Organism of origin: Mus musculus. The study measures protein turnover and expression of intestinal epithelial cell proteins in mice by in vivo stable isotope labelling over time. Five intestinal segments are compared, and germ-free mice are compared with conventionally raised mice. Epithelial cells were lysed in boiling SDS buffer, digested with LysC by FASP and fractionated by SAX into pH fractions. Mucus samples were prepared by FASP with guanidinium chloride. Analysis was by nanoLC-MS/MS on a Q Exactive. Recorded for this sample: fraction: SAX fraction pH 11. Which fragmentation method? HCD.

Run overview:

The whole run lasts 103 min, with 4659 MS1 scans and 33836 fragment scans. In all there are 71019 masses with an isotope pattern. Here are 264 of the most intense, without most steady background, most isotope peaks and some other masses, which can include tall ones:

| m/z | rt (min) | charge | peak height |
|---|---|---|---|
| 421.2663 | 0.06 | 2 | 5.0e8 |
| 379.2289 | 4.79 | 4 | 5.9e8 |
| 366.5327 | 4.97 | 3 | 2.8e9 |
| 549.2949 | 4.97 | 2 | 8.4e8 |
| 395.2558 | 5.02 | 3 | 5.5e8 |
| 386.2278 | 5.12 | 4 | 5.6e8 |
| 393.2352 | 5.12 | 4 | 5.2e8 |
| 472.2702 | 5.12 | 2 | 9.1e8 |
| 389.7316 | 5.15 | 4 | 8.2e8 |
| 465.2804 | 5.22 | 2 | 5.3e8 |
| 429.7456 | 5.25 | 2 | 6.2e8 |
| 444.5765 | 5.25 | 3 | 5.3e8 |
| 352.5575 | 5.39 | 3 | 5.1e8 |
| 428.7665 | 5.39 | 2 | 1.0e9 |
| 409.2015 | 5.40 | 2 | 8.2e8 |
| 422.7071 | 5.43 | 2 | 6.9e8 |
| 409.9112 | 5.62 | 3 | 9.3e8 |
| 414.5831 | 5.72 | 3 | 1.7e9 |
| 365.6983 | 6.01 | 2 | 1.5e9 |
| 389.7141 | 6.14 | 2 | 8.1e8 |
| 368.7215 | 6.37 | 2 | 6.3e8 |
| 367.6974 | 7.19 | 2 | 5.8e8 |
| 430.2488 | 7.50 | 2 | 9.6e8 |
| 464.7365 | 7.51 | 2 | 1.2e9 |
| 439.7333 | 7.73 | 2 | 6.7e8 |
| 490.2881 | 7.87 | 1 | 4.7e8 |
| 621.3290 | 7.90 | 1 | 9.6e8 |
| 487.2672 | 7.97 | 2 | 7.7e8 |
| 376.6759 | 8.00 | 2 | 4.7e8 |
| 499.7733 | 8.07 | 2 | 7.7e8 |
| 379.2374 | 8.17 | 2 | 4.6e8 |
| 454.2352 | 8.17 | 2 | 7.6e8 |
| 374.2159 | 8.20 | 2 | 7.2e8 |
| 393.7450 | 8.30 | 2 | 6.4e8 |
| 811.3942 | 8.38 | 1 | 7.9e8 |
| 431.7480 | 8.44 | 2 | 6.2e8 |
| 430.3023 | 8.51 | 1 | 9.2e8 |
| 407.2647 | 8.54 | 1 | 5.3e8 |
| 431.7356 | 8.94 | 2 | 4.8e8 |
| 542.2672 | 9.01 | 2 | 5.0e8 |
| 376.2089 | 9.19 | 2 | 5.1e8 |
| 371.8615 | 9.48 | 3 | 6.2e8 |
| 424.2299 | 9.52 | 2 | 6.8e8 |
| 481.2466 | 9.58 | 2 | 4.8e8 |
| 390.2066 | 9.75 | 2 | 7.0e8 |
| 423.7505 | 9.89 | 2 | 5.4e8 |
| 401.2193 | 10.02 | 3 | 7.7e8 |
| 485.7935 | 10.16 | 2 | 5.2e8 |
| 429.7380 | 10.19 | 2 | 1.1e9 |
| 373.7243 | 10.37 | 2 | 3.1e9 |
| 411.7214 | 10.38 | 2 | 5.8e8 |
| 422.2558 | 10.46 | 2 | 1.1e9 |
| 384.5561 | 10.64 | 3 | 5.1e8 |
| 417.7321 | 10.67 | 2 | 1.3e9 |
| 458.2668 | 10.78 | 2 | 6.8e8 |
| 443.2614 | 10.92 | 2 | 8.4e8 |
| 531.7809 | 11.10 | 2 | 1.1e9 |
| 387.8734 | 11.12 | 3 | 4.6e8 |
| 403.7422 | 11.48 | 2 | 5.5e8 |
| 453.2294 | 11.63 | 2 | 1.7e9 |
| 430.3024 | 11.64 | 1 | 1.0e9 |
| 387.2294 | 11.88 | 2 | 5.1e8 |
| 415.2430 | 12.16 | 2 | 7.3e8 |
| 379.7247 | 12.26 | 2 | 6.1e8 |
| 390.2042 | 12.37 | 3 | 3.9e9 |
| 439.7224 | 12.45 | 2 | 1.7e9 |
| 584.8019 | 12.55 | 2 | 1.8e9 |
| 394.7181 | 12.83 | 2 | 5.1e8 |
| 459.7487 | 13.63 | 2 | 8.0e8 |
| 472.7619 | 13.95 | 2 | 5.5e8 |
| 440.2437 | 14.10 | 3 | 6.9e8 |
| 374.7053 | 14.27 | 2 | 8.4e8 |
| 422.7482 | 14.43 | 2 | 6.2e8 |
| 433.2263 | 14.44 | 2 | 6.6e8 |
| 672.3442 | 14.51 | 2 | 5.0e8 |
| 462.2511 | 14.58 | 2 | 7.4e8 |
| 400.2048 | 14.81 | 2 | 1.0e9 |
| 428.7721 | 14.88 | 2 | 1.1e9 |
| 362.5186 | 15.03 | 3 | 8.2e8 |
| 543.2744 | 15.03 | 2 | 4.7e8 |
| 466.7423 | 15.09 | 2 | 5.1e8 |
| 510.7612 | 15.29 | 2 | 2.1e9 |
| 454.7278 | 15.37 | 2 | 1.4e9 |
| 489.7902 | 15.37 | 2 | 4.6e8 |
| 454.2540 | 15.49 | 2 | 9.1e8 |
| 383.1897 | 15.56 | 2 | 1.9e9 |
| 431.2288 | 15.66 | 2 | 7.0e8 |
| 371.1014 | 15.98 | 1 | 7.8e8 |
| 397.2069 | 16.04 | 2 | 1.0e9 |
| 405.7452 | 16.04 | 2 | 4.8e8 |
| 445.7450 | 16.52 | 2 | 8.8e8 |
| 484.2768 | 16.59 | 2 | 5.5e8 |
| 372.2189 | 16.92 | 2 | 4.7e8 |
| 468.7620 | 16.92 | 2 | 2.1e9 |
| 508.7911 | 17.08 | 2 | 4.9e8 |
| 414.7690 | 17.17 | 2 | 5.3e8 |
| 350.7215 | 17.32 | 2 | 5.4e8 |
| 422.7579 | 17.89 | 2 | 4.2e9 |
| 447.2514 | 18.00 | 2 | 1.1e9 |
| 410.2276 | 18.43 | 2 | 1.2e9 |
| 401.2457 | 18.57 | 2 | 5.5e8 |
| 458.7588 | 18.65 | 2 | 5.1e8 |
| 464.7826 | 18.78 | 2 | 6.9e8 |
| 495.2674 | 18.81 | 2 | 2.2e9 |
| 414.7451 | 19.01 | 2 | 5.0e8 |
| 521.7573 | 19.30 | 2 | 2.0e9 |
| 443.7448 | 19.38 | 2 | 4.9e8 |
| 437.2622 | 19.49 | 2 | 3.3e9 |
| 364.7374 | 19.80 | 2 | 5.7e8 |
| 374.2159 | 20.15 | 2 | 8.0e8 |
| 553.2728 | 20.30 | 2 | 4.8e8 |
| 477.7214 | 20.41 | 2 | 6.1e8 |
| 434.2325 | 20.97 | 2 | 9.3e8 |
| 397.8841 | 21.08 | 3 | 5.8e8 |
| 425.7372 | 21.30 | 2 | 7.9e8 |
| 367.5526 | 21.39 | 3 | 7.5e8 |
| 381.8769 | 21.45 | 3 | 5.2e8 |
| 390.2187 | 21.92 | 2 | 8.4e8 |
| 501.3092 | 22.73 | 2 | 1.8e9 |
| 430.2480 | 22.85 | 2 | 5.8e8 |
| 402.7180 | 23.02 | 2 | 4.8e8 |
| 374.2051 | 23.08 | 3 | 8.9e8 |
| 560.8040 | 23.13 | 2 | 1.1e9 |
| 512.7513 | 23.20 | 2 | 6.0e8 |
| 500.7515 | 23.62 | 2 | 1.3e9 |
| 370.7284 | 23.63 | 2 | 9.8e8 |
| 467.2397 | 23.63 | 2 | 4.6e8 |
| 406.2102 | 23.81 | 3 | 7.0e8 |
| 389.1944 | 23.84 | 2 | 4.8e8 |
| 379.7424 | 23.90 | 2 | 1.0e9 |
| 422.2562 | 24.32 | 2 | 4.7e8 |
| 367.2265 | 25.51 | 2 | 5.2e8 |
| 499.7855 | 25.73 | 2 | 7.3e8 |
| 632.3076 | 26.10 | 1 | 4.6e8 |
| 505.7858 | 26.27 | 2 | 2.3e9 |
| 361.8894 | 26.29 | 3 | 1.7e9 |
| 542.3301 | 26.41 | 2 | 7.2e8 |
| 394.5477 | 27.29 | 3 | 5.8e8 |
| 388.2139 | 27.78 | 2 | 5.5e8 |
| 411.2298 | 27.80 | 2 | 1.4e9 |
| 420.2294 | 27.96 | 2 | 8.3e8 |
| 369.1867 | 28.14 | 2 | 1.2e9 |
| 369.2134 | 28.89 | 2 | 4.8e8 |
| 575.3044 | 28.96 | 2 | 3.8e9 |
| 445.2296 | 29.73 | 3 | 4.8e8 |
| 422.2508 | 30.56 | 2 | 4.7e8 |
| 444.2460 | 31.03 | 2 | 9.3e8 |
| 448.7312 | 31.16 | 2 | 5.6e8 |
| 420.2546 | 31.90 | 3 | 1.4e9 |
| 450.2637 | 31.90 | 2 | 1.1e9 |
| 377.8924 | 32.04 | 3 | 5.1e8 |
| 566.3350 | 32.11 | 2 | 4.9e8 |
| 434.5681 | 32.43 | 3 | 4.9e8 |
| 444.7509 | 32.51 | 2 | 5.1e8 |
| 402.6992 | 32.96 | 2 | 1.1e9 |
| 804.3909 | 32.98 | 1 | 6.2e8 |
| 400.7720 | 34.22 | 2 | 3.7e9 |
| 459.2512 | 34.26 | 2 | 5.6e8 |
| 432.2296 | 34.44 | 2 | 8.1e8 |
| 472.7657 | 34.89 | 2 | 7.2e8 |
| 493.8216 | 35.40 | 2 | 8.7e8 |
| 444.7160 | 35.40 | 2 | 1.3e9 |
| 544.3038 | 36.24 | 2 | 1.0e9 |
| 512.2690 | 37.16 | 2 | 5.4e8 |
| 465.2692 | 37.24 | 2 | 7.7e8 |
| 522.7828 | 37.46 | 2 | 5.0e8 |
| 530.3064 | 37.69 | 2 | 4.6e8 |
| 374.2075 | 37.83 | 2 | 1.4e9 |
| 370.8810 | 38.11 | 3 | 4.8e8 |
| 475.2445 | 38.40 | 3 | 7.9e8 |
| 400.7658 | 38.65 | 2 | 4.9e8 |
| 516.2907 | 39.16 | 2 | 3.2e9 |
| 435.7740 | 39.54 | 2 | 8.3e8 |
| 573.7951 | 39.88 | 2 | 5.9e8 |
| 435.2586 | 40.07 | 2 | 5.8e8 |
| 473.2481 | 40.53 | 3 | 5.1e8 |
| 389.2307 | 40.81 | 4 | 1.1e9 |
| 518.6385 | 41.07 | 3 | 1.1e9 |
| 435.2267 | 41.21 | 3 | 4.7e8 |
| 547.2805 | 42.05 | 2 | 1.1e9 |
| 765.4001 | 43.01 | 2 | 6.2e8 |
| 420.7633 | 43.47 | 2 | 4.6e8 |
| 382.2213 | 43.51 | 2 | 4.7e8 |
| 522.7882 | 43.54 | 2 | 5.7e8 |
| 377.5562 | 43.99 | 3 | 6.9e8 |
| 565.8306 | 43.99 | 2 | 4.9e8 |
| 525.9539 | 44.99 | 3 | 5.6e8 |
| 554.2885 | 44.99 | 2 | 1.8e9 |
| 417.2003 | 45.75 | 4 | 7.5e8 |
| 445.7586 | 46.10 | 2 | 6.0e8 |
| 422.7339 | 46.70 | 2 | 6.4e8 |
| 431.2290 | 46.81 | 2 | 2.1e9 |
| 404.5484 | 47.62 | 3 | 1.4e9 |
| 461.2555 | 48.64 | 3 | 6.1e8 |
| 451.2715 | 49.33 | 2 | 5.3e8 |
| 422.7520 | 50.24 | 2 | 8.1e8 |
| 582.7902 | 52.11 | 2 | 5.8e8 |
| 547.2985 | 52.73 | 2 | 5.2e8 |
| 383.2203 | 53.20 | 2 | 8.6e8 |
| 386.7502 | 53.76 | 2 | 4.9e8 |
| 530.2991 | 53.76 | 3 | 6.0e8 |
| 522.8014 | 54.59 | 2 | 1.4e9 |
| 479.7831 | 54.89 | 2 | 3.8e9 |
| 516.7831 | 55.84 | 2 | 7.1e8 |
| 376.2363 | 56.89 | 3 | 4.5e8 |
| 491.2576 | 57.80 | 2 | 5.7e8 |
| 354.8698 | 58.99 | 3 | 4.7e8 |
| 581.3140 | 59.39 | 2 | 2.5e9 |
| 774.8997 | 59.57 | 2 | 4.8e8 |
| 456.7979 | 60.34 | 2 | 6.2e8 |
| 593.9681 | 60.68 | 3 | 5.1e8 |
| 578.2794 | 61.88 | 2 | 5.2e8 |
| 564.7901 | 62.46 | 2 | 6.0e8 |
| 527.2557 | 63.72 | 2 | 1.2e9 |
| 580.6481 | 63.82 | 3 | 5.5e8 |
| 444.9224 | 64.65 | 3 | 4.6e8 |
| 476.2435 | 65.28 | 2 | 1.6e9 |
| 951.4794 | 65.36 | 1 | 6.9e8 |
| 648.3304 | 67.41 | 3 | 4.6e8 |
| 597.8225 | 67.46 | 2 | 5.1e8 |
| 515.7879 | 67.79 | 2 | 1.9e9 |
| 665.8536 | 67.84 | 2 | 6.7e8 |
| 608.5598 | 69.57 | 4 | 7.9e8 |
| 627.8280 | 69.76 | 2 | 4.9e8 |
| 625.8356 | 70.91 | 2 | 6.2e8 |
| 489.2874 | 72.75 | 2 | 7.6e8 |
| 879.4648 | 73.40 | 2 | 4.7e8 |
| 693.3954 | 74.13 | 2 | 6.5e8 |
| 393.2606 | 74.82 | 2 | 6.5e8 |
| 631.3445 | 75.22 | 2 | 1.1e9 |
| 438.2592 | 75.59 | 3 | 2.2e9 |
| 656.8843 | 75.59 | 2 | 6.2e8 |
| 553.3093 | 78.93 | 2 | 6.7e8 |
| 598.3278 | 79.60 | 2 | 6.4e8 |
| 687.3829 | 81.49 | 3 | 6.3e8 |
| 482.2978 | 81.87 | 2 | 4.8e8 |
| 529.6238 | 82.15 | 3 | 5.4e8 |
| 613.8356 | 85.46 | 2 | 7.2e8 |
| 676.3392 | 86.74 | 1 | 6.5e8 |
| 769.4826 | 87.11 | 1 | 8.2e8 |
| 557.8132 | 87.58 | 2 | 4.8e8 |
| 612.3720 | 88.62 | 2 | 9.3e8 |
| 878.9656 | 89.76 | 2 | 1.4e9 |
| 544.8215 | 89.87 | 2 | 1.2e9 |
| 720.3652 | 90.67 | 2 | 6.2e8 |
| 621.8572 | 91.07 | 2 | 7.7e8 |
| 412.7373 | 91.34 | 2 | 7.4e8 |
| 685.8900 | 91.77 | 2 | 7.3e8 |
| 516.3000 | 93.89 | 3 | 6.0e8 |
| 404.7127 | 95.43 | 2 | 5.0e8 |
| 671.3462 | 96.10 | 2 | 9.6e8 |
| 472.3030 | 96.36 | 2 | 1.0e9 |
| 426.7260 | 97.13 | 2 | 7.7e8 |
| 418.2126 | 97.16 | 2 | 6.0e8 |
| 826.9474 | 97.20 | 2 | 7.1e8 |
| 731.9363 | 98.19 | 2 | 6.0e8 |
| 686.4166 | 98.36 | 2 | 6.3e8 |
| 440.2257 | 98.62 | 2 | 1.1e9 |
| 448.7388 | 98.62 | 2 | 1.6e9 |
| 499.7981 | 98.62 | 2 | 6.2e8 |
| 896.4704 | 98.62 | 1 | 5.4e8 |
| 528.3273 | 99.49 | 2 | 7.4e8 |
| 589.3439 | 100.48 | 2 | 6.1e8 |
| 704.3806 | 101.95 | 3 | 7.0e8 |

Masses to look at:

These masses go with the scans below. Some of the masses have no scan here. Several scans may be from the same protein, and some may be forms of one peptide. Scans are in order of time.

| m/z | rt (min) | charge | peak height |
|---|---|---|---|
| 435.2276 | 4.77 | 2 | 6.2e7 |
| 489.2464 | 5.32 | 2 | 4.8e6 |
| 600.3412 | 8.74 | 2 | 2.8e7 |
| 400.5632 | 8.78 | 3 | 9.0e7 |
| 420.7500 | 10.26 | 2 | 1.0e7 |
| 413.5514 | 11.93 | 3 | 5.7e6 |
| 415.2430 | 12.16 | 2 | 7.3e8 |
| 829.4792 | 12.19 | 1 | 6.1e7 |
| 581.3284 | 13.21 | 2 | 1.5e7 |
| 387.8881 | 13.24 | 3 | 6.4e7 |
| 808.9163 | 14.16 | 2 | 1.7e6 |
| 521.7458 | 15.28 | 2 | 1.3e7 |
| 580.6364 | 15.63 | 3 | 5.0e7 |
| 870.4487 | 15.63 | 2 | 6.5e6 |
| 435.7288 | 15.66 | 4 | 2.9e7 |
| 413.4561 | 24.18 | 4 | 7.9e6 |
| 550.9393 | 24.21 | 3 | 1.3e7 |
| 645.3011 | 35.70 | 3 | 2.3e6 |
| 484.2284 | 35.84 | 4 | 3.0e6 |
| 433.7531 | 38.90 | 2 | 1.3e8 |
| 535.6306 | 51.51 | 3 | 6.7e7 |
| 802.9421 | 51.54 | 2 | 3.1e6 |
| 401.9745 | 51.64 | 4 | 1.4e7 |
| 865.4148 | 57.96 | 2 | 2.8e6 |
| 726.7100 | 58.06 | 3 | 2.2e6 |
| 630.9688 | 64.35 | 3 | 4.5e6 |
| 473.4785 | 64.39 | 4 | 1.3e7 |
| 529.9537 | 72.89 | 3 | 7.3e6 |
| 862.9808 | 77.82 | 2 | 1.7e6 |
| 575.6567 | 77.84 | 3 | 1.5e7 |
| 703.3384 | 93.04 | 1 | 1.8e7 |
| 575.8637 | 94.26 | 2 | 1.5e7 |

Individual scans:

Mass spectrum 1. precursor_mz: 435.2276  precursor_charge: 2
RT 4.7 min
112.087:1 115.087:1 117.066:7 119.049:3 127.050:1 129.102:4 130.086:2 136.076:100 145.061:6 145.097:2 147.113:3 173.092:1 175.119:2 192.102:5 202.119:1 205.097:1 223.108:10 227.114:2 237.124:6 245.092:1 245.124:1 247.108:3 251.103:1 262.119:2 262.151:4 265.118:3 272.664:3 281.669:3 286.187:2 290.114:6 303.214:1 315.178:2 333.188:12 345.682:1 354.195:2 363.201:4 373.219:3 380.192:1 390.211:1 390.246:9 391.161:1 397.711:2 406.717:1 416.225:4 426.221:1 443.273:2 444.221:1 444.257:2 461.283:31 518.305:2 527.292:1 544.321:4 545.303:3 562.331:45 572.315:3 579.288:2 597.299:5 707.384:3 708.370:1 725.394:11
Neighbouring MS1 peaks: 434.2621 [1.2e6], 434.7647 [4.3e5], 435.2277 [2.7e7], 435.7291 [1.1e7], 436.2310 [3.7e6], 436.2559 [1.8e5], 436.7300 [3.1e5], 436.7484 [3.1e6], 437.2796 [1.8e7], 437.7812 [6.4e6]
Fragment assignments: 136.08: immonium Y | 562.33: y5 | 461.28: y4 | 725.39: y6 | 223.11: int. SY-CO | 390.25: y3 | 117.07: a2 | 237.12: int. YT-CO | 290.11: b3-H2O | 145.06: b2 | 129.10: y1-H2O | 363.20: y6²⁺ | 416.23: int. TASR | 544.32: y5-H2O | 265.12: int. YT | 545.30: y5-NH3 | 281.67: y5²⁺ | 272.66: y5-H2O²⁺ | 707.38: y6-H2O | 373.22: y3-NH3 | 147.11: y1 | 247.11: int. YT-H2O | 444.26: y4-NH3 | 397.71: y7-H2O²⁺ | 354.20: y6-H2O²⁺ | 315.18: int. ASR | 130.09: y1-NH3 | 443.27: y4-H2O | 145.10: int. TA-CO | 286.19: y2-NH3 | 173.09: int. TA | 708.37: y6-NH3 | 112.09: immonium R-NH3 | 251.10: int. SY | 303.21: y2 | 127.05: b2-H2O | 426.22: prec-H2O²⁺ | 391.16: b4-H2O | 406.72: y7²⁺
Interpretation: GSYTASRK
Chance of being right: 99%

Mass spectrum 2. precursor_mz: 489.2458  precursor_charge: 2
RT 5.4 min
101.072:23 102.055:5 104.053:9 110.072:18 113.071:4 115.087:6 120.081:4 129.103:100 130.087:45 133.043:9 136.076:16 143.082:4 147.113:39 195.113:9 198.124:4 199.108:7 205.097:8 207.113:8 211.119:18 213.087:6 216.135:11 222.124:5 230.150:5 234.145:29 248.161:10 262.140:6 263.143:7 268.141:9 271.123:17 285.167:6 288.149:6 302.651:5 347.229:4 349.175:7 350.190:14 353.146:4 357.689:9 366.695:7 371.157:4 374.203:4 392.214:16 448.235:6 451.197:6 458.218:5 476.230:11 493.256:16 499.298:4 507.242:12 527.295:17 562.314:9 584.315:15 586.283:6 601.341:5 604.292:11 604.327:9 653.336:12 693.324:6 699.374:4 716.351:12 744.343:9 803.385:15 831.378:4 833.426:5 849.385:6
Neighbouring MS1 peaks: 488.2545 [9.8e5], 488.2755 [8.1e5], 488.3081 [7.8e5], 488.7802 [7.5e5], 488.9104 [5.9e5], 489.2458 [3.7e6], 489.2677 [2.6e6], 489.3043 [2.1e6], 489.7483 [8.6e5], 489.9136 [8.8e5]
Fragment assignments: 129.10: y1-H2O | 130.09: y1-NH3 | 147.11: y1 | 234.15: y2 | 101.07: a1 | 527.30: b4 | 584.32: b5 | 803.39: a7 | 716.35: a6 | 216.14: y2-H2O | 133.04: immonium C(cam) | 744.34: b6 | 268.14: b2-NH3 | 693.32: y6 | 285.17: b2 | 451.20: y4 | 102.06: immonium E | 831.38: b7 | 499.30: a4
Interpretation: [+57.0215]-ARLEGC[+57.0215]SK
Chance of being right: 70%

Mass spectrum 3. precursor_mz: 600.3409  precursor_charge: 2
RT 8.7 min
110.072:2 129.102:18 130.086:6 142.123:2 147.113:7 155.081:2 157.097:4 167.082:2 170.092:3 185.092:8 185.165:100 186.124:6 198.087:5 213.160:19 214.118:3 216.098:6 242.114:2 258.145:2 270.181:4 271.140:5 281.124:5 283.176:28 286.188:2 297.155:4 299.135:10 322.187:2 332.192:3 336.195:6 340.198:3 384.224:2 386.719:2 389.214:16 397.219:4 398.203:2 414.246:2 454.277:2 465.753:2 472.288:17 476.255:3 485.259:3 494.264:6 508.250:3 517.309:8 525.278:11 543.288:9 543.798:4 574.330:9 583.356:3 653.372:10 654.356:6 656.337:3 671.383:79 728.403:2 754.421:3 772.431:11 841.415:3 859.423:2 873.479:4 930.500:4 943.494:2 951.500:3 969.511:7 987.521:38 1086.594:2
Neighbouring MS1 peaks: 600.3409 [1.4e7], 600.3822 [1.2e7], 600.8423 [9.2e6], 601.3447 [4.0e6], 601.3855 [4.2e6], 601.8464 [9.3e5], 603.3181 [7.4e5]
Fragment assignments: 185.17: a2 | 671.38: y7 | 987.52: y11 | 283.18: int. PGK | 213.16: b2 | 129.10: y1-H2O | 389.21: y4 | 772.43: y8 | 525.28: int. PGKGGQ | 574.33: y6 | 517.31: y5 | 147.11: y1 | 969.51: y11-H2O | 336.20: y7²⁺ | 494.26: y11²⁺ | 186.12: int. GK | 654.36: y7-NH3 | 216.10: int. GGT | 130.09: y1-NH3 | 198.09: int. GGT-H2O | 930.50: y10 | 873.48: y9 | 270.18: b3 | 543.80: y12²⁺ | 157.10: int. VG | 397.22: int. PGKGG | 485.26: y11-H2O²⁺ | 340.20: int. PGKG | 214.12: int. VGG | 332.19: y3 | 754.42: y8-H2O | 386.72: y8²⁺ | 465.75: y10²⁺ | 1086.59: y12 | 384.22: int. TPGK | 258.15: y2-NH3 | 155.08: int. PG
Interpretation: LVGGTTPGKGGQK
Chance of being right: 99%

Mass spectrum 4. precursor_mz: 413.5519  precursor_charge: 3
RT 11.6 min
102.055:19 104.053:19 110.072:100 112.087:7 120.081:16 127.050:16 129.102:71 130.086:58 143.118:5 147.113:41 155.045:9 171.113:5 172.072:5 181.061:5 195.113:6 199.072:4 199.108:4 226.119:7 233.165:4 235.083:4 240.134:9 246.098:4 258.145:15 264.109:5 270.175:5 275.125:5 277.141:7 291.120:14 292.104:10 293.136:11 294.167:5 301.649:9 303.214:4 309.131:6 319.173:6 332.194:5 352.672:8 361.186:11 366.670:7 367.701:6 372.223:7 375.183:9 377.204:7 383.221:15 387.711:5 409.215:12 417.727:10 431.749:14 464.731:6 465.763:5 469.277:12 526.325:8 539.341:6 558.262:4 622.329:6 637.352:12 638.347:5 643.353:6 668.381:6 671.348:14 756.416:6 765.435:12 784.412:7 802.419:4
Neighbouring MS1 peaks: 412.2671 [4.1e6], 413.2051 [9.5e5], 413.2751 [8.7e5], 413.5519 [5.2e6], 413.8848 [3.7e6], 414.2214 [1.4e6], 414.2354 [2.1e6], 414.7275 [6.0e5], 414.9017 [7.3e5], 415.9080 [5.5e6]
Fragment assignments: 110.07: immonium H | 129.10: y1-H2O | 130.09: y1-NH3 | 147.11: y1 | 102.06: immonium E | 120.08: immonium F | 258.15: y2-H2O | 291.12: b3-H2O | 637.35: y5 | 293.14: b5-NH3²⁺ | 292.10: b3-NH3 | 155.05: b2-NH3 | 375.18: b6²⁺ | 301.65: b5²⁺ | 112.09: immonium R-NH3 | 377.20: y3 | 366.67: b6-NH3²⁺ | 309.13: b3 | 294.17: int. HR | 465.76: y7²⁺ | 172.07: b2 | 275.13: int. HH
Interpretation: GNHHRFITEK
Chance of being right: 99%

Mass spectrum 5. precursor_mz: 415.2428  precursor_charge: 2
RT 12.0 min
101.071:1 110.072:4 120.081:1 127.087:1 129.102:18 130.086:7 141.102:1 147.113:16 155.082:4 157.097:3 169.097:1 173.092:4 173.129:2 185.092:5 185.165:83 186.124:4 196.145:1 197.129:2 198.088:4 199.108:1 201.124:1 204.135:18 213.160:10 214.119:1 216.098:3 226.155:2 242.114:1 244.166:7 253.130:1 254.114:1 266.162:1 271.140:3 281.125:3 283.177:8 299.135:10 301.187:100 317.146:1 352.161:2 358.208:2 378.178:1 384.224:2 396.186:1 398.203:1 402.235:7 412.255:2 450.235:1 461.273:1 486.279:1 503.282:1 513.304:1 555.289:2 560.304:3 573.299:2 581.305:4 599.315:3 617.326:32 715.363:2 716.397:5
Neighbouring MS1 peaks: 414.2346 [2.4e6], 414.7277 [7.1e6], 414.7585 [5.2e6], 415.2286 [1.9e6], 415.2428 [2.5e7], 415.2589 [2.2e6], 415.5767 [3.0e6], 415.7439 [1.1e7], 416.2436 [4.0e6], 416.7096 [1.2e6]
Relative to scan 3, this peptide measures about 370.20 Da lighter. The peaks in common include that scan's b2 and y1. Shifted by that mass: scan 3's y6 to 204.14 (y2 here), y7 to 301.19 (y3 here), y8 to 402.24 (y4 here), y9 to 503.28 (y5 here), y10 to 560.30 (y6 here).
Fragment assignments: 301.19: y3 | 185.17: a2 | 617.33: y7 | 204.14: y2 | 129.10: y1-H2O | 147.11: y1 | 213.16: b2 | 283.18: y3-H2O | 130.09: y1-NH3 | 402.24: y4 | 716.40: y8 | 186.12: y2-H2O | 198.09: int. GGT-H2O | 155.08: int. PG | 216.10: int. GGT | 157.10: int. VG | 599.32: y7-H2O | 560.30: y6 | 384.22: y4-H2O | 317.15: int. GGTT | 127.09: int. PG-CO | 199.11: int. TP | 214.12: int. VGG | 503.28: y5
Interpretation: LVGGTTPGK
Chance of being right: 99%

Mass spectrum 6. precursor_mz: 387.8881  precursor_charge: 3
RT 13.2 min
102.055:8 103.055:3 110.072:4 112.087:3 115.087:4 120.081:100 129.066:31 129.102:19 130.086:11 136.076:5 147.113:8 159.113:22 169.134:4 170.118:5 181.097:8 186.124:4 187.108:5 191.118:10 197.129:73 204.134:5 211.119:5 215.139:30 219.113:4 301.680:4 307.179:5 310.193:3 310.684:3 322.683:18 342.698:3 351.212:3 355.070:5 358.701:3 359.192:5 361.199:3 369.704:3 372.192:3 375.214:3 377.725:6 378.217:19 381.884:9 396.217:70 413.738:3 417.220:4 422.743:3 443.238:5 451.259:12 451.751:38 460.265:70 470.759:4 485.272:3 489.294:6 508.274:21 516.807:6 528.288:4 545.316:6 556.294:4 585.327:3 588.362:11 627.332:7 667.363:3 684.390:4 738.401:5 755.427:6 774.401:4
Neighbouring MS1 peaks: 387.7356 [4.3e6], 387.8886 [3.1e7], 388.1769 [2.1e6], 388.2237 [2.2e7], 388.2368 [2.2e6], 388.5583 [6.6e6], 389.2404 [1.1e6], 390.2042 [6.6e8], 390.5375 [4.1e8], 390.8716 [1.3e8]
Fragment assignments: 120.08: immonium F | 460.27: y8²⁺ | 451.75: y8-NH3²⁺ | 215.14: a2 | 508.27: b9²⁺ | 129.10: y1-H2O | 378.22: y7-NH3²⁺ | 130.09: y1-NH3 | 191.12: int. FA-CO | 381.88: prec-H2O³⁺ | 147.11: y1 | 102.06: a1 | 516.81: y9²⁺ | 755.43: y7-NH3 | 545.32: y5 | 307.18: y8³⁺ | 187.11: y2-NH3 | 204.13: y2 | 186.12: y2-H2O | 684.39: y6-NH3 | 219.11: int. FA | 470.76: b8-H2O²⁺ | 528.29: y5-NH3 | 112.09: immonium R-NH3 | 375.21: int. FAR | 413.74: b7-H2O²⁺ | 342.70: y6-NH3²⁺ | 372.19: b3-H2O | 351.21: y6²⁺ | 422.74: b7²⁺
Interpretation: EIFARARNGK
Chance of being right: 99%

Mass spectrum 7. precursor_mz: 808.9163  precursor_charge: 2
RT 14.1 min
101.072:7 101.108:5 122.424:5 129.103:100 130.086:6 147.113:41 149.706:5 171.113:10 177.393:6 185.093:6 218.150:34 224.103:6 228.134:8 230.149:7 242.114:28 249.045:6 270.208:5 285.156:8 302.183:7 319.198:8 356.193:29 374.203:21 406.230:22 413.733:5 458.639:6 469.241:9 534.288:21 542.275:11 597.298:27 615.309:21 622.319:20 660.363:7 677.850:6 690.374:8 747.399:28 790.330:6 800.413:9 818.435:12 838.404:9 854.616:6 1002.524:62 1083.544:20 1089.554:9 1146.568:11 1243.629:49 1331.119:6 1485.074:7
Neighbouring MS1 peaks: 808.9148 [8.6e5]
Fragment assignments: 129.10: y1-H2O | 1002.52: y11 | 1243.63: y14 | 147.11: y1 | 218.15: y2 | 356.19: b4-H2O | 747.40: y8 | 242.11: int. GSP | 597.30: b7-H2O | 406.23: y4 | 374.20: b4 | 615.31: b7 | 534.29: y5 | 622.32: y14²⁺ | 1083.54: b13 | 818.44: y9 | 1146.57: y13 | 542.28: b13²⁺ | 469.24: int. PSAGGV | 1089.55: y12 | 228.13: int. VQ | 690.37: y7 | 319.20: y3 | 285.16: int. GVQ | 101.07: immonium Q | 230.15: b2 | 185.09: int. SP | 224.10: int. GSP-H2O | 130.09: y1-NH3 | 101.11: a1
Interpretation: KTGSPGSPSAGGVQSTAK
Chance of being right: 99%

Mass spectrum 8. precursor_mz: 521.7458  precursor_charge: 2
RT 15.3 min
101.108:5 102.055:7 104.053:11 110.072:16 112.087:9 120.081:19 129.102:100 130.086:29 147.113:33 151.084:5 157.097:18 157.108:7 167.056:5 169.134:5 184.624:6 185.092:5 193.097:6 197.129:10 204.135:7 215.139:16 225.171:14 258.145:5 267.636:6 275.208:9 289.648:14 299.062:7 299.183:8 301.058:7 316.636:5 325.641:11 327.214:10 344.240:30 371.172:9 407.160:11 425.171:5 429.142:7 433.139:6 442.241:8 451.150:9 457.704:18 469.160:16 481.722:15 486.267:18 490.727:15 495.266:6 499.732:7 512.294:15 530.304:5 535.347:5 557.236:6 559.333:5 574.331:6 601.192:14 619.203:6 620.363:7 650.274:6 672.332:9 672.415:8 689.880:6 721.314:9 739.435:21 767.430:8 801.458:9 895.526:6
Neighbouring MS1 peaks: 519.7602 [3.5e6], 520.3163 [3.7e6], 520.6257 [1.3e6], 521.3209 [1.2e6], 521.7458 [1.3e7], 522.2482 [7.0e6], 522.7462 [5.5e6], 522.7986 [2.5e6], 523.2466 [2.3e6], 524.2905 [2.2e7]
Fragment assignments: none
Interpretation: no confident match

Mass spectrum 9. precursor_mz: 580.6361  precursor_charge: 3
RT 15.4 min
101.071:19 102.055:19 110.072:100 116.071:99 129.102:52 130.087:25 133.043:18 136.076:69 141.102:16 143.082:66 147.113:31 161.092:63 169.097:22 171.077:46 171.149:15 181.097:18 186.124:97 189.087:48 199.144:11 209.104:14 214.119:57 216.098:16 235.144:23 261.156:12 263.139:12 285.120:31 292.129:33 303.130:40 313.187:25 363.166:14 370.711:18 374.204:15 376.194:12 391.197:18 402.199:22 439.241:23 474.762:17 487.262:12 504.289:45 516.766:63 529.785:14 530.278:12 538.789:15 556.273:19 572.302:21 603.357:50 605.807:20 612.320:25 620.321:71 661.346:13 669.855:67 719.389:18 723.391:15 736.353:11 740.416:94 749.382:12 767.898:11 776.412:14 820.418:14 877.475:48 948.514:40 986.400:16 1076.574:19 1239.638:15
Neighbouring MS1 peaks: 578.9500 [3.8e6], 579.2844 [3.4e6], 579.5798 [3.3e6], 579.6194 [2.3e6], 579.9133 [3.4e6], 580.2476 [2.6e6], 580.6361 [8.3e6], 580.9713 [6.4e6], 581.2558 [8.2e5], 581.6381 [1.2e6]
Fragment assignments: 110.07: immonium H | 186.12: int. NV-CO | 740.42: y6 | 620.32: y10²⁺ | 136.08: immonium Y | 669.86: y11²⁺ | 161.09: a2 | 214.12: int. NV | 129.10: y1-H2O | 603.36: y5 | 877.48: y7 | 189.09: b2 | 171.08: b2-H2O | 504.29: y4 | 303.13: b3 | 948.51: y8 | 292.13: int. YQ | 285.12: b3-H2O | 147.11: y1 | 130.09: y1-NH3 | 313.19: int. NVV | 439.24: y7²⁺ | 235.14: int. VY-CO | 402.20: b4 | 1076.57: y9 | 101.07: immonium Q | 370.71: y6²⁺ | 719.39: y12²⁺ | 391.20: int. VYQ | 474.76: y8²⁺ | 216.10: int. TN | 723.39: y6-NH3 | 374.20: a4 | 171.15: int. VV-CO | 538.79: y9²⁺ | 1239.64: y10 | 209.10: int. AH | 776.41: y13²⁺ | 363.17: int. YQA | 529.79: y9-H2O²⁺ | 661.35: y11-NH3²⁺ | 263.14: int. VY | 530.28: y9-NH3²⁺ | 487.26: y4-NH3 | 261.16: y2 | 199.14: int. VV | 767.90: y13-NH3²⁺
Interpretation: STNVVYQAHHVSRNK
Chance of being right: 99%

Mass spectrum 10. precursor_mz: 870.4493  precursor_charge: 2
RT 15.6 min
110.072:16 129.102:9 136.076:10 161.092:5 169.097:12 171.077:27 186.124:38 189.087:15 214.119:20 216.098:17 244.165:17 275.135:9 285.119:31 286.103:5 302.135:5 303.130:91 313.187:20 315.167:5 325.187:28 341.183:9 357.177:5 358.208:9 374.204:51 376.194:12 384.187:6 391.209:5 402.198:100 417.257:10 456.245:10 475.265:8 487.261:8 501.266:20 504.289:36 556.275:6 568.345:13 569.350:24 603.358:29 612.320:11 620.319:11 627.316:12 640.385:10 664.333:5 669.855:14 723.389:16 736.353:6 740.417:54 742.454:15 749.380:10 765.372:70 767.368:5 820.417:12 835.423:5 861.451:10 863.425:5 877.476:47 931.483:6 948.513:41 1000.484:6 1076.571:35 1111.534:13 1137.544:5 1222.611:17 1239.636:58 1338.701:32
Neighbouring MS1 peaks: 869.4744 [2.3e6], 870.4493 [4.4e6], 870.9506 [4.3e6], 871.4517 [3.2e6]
Same neutral mass as scan 9, at another charge and at about the same time. Recurring here: scan 9's y5, y6, y7, y8, y9, y10, y10²⁺ and y11²⁺.
Fragment assignments: 402.20: b4 | 303.13: b3 | 1239.64: y10 | 740.42: y6 | 374.20: a4 | 877.48: y7 | 948.51: y8 | 186.12: int. NV-CO | 504.29: y4 | 1076.57: y9 | 1338.70: y11 | 285.12: b3-H2O | 603.36: y5 | 171.08: b2-H2O | 214.12: int. NV | 313.19: int. NVV | 501.27: b5 | 1222.61: y10-NH3 | 216.10: int. TN | 110.07: immonium H | 723.39: y6-NH3 | 189.09: b2 | 669.86: y11²⁺ | 620.32: y10²⁺ | 136.08: immonium Y | 861.45: prec-H2O²⁺ | 417.26: y3 | 129.10: y1-H2O | 275.14: a3 | 487.26: y4-NH3 | 931.48: y8-NH3 | 1000.48: b9 | 384.19: b4-H2O | 1137.54: b10 | 664.33: b6 | 863.43: b8 | 286.10: b3-NH3 | 161.09: a2 | 315.17: int. TNV
Interpretation: STNVVYQAHHVSRNK
Chance of being right: 99%

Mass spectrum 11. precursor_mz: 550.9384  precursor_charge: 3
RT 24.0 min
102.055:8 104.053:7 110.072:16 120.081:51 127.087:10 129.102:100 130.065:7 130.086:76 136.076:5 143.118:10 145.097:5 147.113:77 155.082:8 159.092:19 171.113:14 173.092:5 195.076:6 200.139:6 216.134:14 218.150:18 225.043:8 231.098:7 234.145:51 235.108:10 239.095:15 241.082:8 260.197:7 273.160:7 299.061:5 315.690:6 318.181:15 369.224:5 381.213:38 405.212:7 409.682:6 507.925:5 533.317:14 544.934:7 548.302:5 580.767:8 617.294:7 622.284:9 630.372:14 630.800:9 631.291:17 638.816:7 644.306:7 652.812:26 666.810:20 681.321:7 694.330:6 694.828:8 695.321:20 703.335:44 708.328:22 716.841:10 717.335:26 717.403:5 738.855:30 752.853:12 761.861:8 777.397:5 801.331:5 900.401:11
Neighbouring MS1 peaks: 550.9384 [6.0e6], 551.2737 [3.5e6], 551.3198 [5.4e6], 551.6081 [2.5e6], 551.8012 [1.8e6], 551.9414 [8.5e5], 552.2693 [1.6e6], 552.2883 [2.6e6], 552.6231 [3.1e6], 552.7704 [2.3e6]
Fragment assignments: 129.10: y1-H2O | 147.11: y1 | 130.09: y1-NH3 | 717.34: b12²⁺ | 708.33: b12-H2O²⁺ | 666.81: b11²⁺ | 159.09: immonium W | 218.15: y2 | 631.29: b10²⁺ | 752.85: b13²⁺ | 900.40: b7-NH3 | 622.28: b10-H2O²⁺ | 580.77: b9²⁺ | 102.06: a1 | 241.08: b2-H2O | 544.93: prec-H2O³⁺ | 231.10: a2 | 409.68: b6²⁺ | 200.14: y2-H2O | 801.33: b6-NH3 | 507.93: y13³⁺ | 548.30: y6
Interpretation: EERC[+57.0215]SRVWGTATAK
Chance of being right: 99%

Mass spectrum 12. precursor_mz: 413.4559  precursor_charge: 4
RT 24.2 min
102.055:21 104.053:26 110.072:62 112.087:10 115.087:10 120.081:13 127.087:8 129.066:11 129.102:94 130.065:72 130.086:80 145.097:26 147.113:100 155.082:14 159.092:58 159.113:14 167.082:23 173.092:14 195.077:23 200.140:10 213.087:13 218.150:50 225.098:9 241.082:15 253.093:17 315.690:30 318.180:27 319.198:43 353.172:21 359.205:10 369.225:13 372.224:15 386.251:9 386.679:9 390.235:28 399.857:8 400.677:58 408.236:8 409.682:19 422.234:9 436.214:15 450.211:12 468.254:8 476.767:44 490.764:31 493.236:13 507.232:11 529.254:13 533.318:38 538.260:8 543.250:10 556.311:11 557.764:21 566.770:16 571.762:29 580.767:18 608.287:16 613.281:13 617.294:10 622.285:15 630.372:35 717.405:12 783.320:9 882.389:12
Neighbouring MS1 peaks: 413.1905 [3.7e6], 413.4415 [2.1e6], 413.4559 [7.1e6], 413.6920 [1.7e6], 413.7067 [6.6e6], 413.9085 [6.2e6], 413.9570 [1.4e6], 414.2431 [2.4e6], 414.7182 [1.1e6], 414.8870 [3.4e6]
The same neutral mass as scan 11, at another charge and at about the same time. Recurring here: that scan's b6²⁺, b9²⁺, y1 and y2.
Fragment assignments: 147.11: y1 | 129.10: y1-H2O | 130.09: y1-NH3 | 159.09: immonium W | 400.68: b6-H2O²⁺ | 218.15: y2 | 319.20: y3 | 571.76: b9-H2O²⁺ | 390.24: y4 | 102.06: a1 | 409.68: b6²⁺ | 580.77: b9²⁺ | 372.22: y4-H2O | 241.08: b2-H2O | 622.29: b10-H2O²⁺ | 450.21: b7-H2O²⁺ | 112.09: immonium R-NH3 | 543.25: b8-H2O²⁺ | 200.14: y2-H2O
Interpretation: EERC[+57.0215]SRVWGTATAK
Chance of being right: 90%

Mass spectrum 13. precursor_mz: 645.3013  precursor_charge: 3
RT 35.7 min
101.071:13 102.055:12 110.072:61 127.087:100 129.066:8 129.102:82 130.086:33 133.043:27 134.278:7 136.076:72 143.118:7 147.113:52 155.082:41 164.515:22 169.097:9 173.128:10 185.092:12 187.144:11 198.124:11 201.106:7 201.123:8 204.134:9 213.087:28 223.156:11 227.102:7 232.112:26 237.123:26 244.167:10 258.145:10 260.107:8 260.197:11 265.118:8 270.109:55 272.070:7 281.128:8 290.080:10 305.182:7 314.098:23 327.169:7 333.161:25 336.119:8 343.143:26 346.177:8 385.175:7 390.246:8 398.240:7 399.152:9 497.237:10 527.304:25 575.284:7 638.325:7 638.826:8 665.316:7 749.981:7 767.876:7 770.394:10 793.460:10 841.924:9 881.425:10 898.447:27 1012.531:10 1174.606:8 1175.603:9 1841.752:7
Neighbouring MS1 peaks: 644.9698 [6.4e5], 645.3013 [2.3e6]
Fragment assignments: 127.09: a2 | 129.10: y1-H2O | 136.08: immonium Y | 110.07: immonium H | 270.11: b3 | 147.11: y1 | 155.08: b2 | 130.09: y1-NH3 | 213.09: int. PD | 133.04: immonium C(cam) | 898.45: y7 | 232.11: int. C[+57.0215]V-CO | 237.12: int. TY-CO | 527.30: y4 | 101.07: immonium Q | 185.09: int. PD-CO | 102.06: immonium E | 770.39: y6 | 290.08: int. EC[+57.0215] | 173.13: int. VT-CO | 881.43: y7-NH3 | 399.15: b4 | 1175.60: y9 M+1 | 638.83: y10²⁺ M+1 | 260.11: int. C[+57.0215]V | 390.25: y3 | 265.12: int. TY | 201.12: int. VT | 1174.61: y9 | 272.07: int. EC[+57.0215]-H2O | 638.33: y10²⁺ | 767.88: y12²⁺
Interpretation: GPDEC[+57.0215]VTYIQNEHSRK at M+1
Chance of being right: 99%

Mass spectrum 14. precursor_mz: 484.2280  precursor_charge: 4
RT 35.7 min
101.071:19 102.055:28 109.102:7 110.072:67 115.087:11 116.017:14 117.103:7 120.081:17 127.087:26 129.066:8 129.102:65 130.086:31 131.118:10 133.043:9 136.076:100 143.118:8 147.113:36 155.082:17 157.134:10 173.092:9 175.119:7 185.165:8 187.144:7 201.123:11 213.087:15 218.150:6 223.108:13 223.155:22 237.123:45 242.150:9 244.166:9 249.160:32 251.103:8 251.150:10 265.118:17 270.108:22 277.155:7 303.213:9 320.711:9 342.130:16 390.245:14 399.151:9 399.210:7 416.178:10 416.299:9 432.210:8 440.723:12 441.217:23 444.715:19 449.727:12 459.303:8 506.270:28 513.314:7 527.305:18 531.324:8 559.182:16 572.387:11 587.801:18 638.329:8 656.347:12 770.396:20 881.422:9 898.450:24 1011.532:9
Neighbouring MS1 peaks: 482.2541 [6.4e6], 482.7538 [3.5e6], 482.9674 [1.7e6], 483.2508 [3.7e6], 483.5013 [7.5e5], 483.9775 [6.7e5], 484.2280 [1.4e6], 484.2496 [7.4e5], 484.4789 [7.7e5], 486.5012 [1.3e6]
Fragment assignments: 136.08: immonium Y | 110.07: immonium H | 129.10: y1-H2O | 237.12: int. TY-CO | 147.11: y1 | 249.16: int. YI-CO | 130.09: y1-NH3 | 102.06: immonium E | 506.27: y8²⁺ | 127.09: a2 | 898.45: y7 | 441.22: y7-NH3²⁺ | 270.11: b3 | 770.40: y6 | 101.07: immonium Q | 587.80: y9²⁺ | 527.31: y4 | 265.12: int. TY | 155.08: b2 | 342.13: int. PDE | 559.18: b5 | 213.09: int. PD | 390.25: y3 | 449.73: y7²⁺ | 440.72: y7-H2O²⁺ | 656.35: y5 | 201.12: int. VT | 133.04: immonium C(cam) | 242.15: int. IQ | 399.15: b4 | 1011.53: y8 | 303.21: y2 | 881.42: y7-NH3 | 638.33: y10²⁺ | 277.16: int. YI
Interpretation: GPDEC[+57.0215]VTYIQNEHSRK at M+1
Chance of being right: 99%

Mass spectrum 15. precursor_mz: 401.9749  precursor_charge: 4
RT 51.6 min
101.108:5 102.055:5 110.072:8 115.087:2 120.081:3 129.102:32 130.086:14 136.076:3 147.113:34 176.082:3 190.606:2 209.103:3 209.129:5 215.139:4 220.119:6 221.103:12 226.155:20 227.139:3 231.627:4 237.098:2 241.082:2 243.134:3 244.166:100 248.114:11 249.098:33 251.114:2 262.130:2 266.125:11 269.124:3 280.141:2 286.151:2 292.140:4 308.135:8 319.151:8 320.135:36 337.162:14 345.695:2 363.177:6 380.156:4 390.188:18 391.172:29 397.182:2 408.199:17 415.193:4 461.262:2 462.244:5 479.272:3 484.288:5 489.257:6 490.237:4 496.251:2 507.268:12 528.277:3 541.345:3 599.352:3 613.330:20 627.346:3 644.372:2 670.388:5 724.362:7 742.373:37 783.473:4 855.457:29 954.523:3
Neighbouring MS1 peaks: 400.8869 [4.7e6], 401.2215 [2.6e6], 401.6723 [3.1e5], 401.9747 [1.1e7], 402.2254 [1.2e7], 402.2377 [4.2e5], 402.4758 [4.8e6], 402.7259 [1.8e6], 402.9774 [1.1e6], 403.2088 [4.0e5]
Fragment assignments: 244.17: y2 | 320.14: b3-NH3 | 147.11: y1 | 249.10: b2-NH3 | 129.10: y1-H2O | 391.17: b4-NH3 | 226.16: y2-H2O | 390.19: b4-H2O | 408.20: b4 | 130.09: y1-NH3 | 337.16: b3 | 507.27: b5 | 248.11: b2-H2O | 266.13: b2 | 319.15: b3-H2O | 110.07: immonium H | 489.26: b5-H2O | 102.06: immonium E | 484.29: int. RVLD | 101.11: immonium K | 670.39: y12²⁺ | 415.19: int. EER | 490.24: b5-NH3 | 215.14: int. LE-CO | 209.10: int. HA | 479.27: a5 | 227.14: y2-NH3 | 243.13: int. LE | 599.35: y10²⁺ | 528.28: int. LEER | 280.14: int. HAA | 286.15: int. ER | 397.18: int. EER-H2O
Interpretation: QHAAVLEERVLDPK
Chance of being right: 90%

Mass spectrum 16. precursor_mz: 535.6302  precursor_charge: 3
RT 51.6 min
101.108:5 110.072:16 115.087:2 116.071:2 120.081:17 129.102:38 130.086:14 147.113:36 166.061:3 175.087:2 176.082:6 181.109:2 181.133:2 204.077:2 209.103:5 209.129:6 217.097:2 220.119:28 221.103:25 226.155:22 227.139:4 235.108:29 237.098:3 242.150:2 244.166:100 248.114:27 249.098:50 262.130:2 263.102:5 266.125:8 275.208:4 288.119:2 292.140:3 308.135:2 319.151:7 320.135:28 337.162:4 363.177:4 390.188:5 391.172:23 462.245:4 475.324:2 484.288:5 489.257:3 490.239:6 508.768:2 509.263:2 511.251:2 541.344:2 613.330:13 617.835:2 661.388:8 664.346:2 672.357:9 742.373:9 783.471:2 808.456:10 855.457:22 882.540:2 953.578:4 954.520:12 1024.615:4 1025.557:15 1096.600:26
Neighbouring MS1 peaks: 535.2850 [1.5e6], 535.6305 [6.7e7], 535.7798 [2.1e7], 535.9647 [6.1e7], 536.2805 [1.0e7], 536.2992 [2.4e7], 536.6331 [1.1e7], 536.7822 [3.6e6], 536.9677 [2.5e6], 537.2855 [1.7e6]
The same neutral mass as scan 15, in a different charge state and at about the same time. The peaks in common include scan 15's b2, b3, y1 and y2.
Fragment assignments: 244.17: y2 | 249.10: b2-NH3 | 129.10: y1-H2O | 147.11: y1 | 320.14: b3-NH3 | 248.11: b2-H2O | 391.17: b4-NH3 | 226.16: y2-H2O | 110.07: immonium H | 130.09: y1-NH3 | 672.36: b12-H2O²⁺ | 661.39: y12-H2O²⁺ | 266.13: b2 | 319.15: b3-H2O | 490.24: b5-NH3 | 484.29: int. RVLD | 209.10: int. HA | 101.11: immonium K | 390.19: b4-H2O | 337.16: b3 | 227.14: y2-NH3 | 489.26: b5-H2O | 242.15: int. AAV | 181.11: int. HA-CO | 508.77: b9-H2O²⁺ | 509.26: b9-NH3²⁺
Interpretation: QHAAVLEERVLDPK
Chance of being right: 90%

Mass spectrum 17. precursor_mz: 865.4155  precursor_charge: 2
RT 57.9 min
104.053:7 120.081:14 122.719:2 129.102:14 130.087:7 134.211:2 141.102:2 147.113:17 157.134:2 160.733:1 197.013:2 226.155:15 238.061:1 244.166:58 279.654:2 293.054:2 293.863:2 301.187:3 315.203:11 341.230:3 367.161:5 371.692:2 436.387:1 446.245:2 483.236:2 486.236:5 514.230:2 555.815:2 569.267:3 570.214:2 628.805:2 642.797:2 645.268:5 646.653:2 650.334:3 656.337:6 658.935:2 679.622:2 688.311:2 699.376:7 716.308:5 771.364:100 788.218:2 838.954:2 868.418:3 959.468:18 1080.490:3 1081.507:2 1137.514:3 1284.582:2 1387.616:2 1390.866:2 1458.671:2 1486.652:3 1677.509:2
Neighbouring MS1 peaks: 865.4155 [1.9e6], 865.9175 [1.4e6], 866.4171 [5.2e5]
Fragment assignments: 771.36: b7 | 244.17: y2 | 959.47: y9 | 147.11: y1 | 226.16: y2-H2O | 129.10: y1-H2O | 120.08: immonium F | 315.20: y3 | 104.05: immonium M | 130.09: y1-NH3 | 656.34: b6 | 367.16: int. PPDG | 645.27: int. PPDGFM | 569.27: b11²⁺ | 1137.51: b11 | 1486.65: b14 | 650.33: y6 | 341.23: b3 | 1080.49: b10 | 868.42: b8 | 514.23: int. PPDGF | 1458.67: a14 | 446.25: y4 | 1284.58: b12 | 642.80: b12²⁺ | 157.13: a2 | 483.24: b9²⁺
Interpretation: LAREGEDPPDGFMAPK
Chance of being right: 99%

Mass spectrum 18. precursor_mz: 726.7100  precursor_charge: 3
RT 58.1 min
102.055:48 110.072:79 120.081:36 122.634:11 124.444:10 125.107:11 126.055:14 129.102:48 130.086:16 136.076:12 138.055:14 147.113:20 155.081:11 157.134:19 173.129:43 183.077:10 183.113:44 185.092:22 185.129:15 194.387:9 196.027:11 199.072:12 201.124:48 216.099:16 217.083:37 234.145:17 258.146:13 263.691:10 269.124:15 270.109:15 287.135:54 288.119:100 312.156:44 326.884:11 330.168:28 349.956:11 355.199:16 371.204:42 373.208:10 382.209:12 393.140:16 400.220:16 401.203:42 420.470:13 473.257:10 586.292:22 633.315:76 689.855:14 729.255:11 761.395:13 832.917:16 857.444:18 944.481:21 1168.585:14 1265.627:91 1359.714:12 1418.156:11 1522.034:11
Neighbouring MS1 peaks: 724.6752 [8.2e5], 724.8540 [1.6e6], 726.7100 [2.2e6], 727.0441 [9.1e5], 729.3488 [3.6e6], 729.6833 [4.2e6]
Fragment assignments: 288.12: int. SEA | 1265.63: y12 | 110.07: immonium H | 633.32: y12²⁺ | 287.14: int. GSAA | 201.12: b2 | 129.10: y1-H2O | 102.06: immonium E | 183.11: b2-H2O | 312.16: b3-H2O | 173.13: a2 | 401.20: b4 | 371.20: y3 | 217.08: int. SE | 330.17: b3 | 185.09: int. PS | 586.29: y5 | 944.48: y9 | 147.11: y1 | 157.13: int. AL-CO | 857.44: y8 | 234.15: y2 | 400.22: int. AISQ | 216.10: int. SQ | 130.09: y1-NH3 | 832.92: y17²⁺ | 270.11: int. SEA-H2O | 185.13: int. AL | 689.86: y13²⁺ | 1168.59: y11 | 258.15: int. LGS | 199.07: int. SE-H2O | 373.21: a4
Interpretation: LSEALGSAALPSHSSAISQHSK
Chance of being right: 99%

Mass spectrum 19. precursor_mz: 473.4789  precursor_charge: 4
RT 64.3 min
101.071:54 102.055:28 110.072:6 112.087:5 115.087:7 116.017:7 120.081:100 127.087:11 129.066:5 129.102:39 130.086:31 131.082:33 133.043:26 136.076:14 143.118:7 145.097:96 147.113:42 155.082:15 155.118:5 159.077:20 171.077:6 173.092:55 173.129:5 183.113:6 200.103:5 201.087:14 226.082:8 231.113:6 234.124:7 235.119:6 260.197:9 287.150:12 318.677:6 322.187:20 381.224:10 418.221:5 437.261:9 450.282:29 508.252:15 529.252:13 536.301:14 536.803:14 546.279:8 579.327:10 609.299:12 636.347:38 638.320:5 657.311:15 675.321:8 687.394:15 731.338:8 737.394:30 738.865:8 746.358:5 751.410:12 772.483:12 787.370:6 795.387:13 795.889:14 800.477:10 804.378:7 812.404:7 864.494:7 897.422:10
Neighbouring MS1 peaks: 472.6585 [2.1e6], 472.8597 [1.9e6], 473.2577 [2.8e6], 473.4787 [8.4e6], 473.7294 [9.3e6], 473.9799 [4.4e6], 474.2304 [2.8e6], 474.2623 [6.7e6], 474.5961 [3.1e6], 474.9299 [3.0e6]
Fragment assignments: 120.08: immonium F | 145.10: a2 | 173.09: b2 | 101.07: immonium Q | 147.11: y1 | 129.10: y1-H2O | 636.35: y5 | 131.08: int. TG-CO | 130.09: y1-NH3 | 737.39: y6 | 450.28: y3 | 102.06: immonium E | 133.04: immonium C(cam) | 159.08: int. TG | 155.08: b2-H2O | 795.89: y12²⁺ M+1 | 201.09: int. AE | 795.39: y12²⁺ | 897.42: y7 | 579.33: y4 | 546.28: int. NFRQ | 318.68: y5²⁺ | 418.22: int. NFR | 112.09: immonium R-NH3
Interpretation: TAENFRQFC[+57.0215]TGEFRK
Chance of being right: 99%

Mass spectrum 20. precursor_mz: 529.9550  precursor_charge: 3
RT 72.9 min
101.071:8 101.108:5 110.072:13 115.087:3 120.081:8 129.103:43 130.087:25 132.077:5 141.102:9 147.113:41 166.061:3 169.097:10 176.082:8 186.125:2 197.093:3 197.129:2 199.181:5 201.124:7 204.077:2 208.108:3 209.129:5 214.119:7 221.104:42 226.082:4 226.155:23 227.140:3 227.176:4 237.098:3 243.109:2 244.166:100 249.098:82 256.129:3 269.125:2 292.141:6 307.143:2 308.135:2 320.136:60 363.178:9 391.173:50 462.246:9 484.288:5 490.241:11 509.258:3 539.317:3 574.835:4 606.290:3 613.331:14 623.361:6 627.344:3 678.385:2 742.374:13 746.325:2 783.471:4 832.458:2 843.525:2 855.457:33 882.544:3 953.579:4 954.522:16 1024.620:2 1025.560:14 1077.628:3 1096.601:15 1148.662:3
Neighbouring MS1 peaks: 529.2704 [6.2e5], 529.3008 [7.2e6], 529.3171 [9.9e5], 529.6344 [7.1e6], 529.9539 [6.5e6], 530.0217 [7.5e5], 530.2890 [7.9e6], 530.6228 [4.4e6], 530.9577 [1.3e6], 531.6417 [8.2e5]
Compared with scan 16, this peptide measures about 17.03 Da lighter. Shared peaks include that scan's y1 and y2. Shifted by that mass: scan 16's b2 to 249.10, b3 to 320.14.
Fragment assignments: 244.17: y2 | 249.10: b2 | 320.14: b3 | 391.17: b4 | 129.10: y1-H2O | 221.10: a2 | 147.11: y1 | 130.09: y1-NH3 | 226.16: y2-H2O | 110.07: immonium H | 490.24: b5 | 462.25: a5 | 363.18: a4 | 101.07: immonium Q | 292.14: a3 | 101.11: immonium K | 484.29: int. RVLD | 227.14: y2-NH3 | 509.26: b9²⁺
Interpretation: [-17.0265]-QHAAVLEERVLDPK
Chance of being right: 99%

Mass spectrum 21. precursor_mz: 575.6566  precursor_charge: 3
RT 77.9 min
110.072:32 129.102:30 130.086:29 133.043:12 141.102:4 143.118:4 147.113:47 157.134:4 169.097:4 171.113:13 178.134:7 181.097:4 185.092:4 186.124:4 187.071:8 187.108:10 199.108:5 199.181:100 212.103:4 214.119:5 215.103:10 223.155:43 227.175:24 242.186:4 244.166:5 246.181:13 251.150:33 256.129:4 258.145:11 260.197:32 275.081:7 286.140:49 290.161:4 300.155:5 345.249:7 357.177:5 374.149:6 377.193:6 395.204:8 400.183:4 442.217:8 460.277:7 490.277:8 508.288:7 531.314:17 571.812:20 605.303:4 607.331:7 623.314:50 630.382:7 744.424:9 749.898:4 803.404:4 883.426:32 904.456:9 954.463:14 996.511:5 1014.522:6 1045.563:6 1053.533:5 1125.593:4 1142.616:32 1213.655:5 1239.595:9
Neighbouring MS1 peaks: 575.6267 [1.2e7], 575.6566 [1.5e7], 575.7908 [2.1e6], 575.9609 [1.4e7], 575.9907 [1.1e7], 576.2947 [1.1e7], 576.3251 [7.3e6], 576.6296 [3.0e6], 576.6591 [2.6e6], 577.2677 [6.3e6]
Fragment assignments: 199.18: a2 | 286.14: int. ADV | 147.11: y1 | 260.20: y2 | 1142.62: y10 | 129.10: y1-H2O | 130.09: y1-NH3 | 227.18: b2 | 571.81: y10²⁺ | 607.33: y11²⁺ | 1045.56: y9 | 300.16: int. IAD | 357.18: int. ADVA | 1213.66: y11 | 1125.59: y10-NH3 | 749.90: y14²⁺ | 256.13: int. APS | 242.19: y2-H2O
Interpretation: LIADVAPSAIRENDIK
Chance of being right: 90%

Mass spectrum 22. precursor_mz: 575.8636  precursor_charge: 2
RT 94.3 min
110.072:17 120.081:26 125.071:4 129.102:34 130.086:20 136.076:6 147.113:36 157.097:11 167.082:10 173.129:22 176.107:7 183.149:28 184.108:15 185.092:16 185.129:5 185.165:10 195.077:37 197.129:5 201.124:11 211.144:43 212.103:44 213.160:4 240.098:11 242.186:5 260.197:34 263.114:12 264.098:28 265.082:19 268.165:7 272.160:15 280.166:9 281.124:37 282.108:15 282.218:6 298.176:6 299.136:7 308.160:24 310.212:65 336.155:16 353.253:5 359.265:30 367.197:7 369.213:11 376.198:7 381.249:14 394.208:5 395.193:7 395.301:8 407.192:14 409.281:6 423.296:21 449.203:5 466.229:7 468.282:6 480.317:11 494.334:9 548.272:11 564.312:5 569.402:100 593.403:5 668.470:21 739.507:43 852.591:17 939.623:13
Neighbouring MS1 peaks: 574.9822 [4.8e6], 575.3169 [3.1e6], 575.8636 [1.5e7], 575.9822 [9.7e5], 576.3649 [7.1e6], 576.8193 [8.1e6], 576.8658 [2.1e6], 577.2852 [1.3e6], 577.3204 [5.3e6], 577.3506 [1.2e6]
Fragment assignments: 569.40: y5 | 310.21: int. VPI | 212.10: b2 | 211.14: int. PI | 739.51: y7 | 281.12: b3-H2O | 195.08: b2-NH3 | 147.11: y1 | 129.10: y1-H2O | 260.20: y2 | 359.27: y3 | 183.15: int. PI-CO | 173.13: int. SI-CO | 423.30: int. PIVL | 668.47: y6 | 130.09: y1-NH3 | 852.59: y8 | 185.09: int. PS | 184.11: a2 | 272.16: int. SIA | 282.11: b3-NH3 | 381.25: int. IAVP | 939.62: y9 | 369.21: int. PSIA | 201.12: int. SI | 157.10: int. PS-CO | 185.17: int. IV-CO | 167.08: int. PS-H2O | 280.17: int. PSI-H2O | 466.23: b5-NH3 | 268.17: int. AVP | 299.14: b3 | 395.19: b4-NH3 | 409.28: int. VPIV | 298.18: int. PSI | 468.28: int. PSIAV | 394.21: b4-H2O | 185.13: int. IA | 564.31: b6-H2O | 242.19: y2-H2O | 197.13: int. VP | 213.16: int. IV
Interpretation: NPSIAVPIVLK
Chance of being right: 99%

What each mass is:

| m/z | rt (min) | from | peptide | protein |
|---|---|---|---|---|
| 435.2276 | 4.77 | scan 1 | GSYTASRK | Suclg1 |
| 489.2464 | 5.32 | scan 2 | [+57.0215]-ARLEGC[+57.0215]SK (uncertain) | Papss2, if the peptide is right |
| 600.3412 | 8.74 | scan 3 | LVGGTTPGKGGQK | Suclg1 |
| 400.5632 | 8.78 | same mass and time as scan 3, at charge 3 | LVGGTTPGKGGQK | Suclg1 |
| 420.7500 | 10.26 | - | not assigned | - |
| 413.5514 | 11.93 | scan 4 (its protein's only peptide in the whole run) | GNHHRFITEK | St6galnac6 (rests on one peptide) |
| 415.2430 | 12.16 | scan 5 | LVGGTTPGK | Suclg1 |
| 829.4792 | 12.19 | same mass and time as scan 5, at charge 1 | LVGGTTPGK | Suclg1 |
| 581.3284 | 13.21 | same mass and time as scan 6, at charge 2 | EIFARARNGK | Twf1 |
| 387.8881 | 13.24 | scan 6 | EIFARARNGK | Twf1 |
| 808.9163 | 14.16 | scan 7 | KTGSPGSPSAGGVQSTAK | Dync1li2 |
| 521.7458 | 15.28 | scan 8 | not assigned | - |
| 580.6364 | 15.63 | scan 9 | STNVVYQAHHVSRNK | Papss2 |
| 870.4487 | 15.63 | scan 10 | STNVVYQAHHVSRNK | Papss2 |
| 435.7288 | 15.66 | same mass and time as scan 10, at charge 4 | STNVVYQAHHVSRNK | Papss2 |
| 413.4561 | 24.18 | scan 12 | EERC[+57.0215]SRVWGTATAK | Papss2 |
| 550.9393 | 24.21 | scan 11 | EERC[+57.0215]SRVWGTATAK | Papss2 |
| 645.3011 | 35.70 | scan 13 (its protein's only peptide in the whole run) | GPDEC[+57.0215]VTYIQNEHSRK at M+1 | St6galnac6 (rests on one peptide) |
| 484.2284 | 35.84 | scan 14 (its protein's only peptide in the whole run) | GPDEC[+57.0215]VTYIQNEHSRK at M+1 | St6galnac6 (rests on one peptide) |
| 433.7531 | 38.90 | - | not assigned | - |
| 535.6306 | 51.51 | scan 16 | QHAAVLEERVLDPK | Papss2 |
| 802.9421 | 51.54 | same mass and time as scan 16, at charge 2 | QHAAVLEERVLDPK | Papss2 |
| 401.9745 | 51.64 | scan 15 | QHAAVLEERVLDPK | Papss2 |
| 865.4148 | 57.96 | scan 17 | LAREGEDPPDGFMAPK | Papss2 |
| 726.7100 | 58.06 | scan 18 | LSEALGSAALPSHSSAISQHSK | a variant or close relative of Kgd4 |
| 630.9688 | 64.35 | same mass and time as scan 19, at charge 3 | TAENFRQFC[+57.0215]TGEFRK | Ppih |
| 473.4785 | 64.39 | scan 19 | TAENFRQFC[+57.0215]TGEFRK | Ppih |
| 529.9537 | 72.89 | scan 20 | [-17.0265]-QHAAVLEERVLDPK | Papss2 |
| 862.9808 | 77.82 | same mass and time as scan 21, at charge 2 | LIADVAPSAIRENDIK | Fen1 |
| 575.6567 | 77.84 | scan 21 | LIADVAPSAIRENDIK | Fen1 |
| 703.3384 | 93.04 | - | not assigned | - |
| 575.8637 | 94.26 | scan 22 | NPSIAVPIVLK | Sin3a |

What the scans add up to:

- Scans 1, 3 and 5: 3 peptides of Succinate--CoA ligase [ADP/GDP-forming] subunit alpha, mitochondrial (Suclg1, Q9WUM5). These scans cover residues 41-48 and 82-94 of its 346 residues.
- Scans 4, 13 and 14: 2 peptides of Alpha-N-acetylgalactosaminide alpha-2,6-sialyltransferase 6 (St6galnac6, Q9JM95). These scans cover residues 288-313 of its 333 residues.
- Scans 9, 10, 11, 12, 15, 16, 17 and 20: 4 peptides of Bifunctional 3'-phosphoadenosine 5'-phosphosulfate synthase 2 (Papss2, O88428). These scans cover residues 16-30, 345-358, 467-480 and 590-605 of its 621 residues. Scan 2 may belong here too.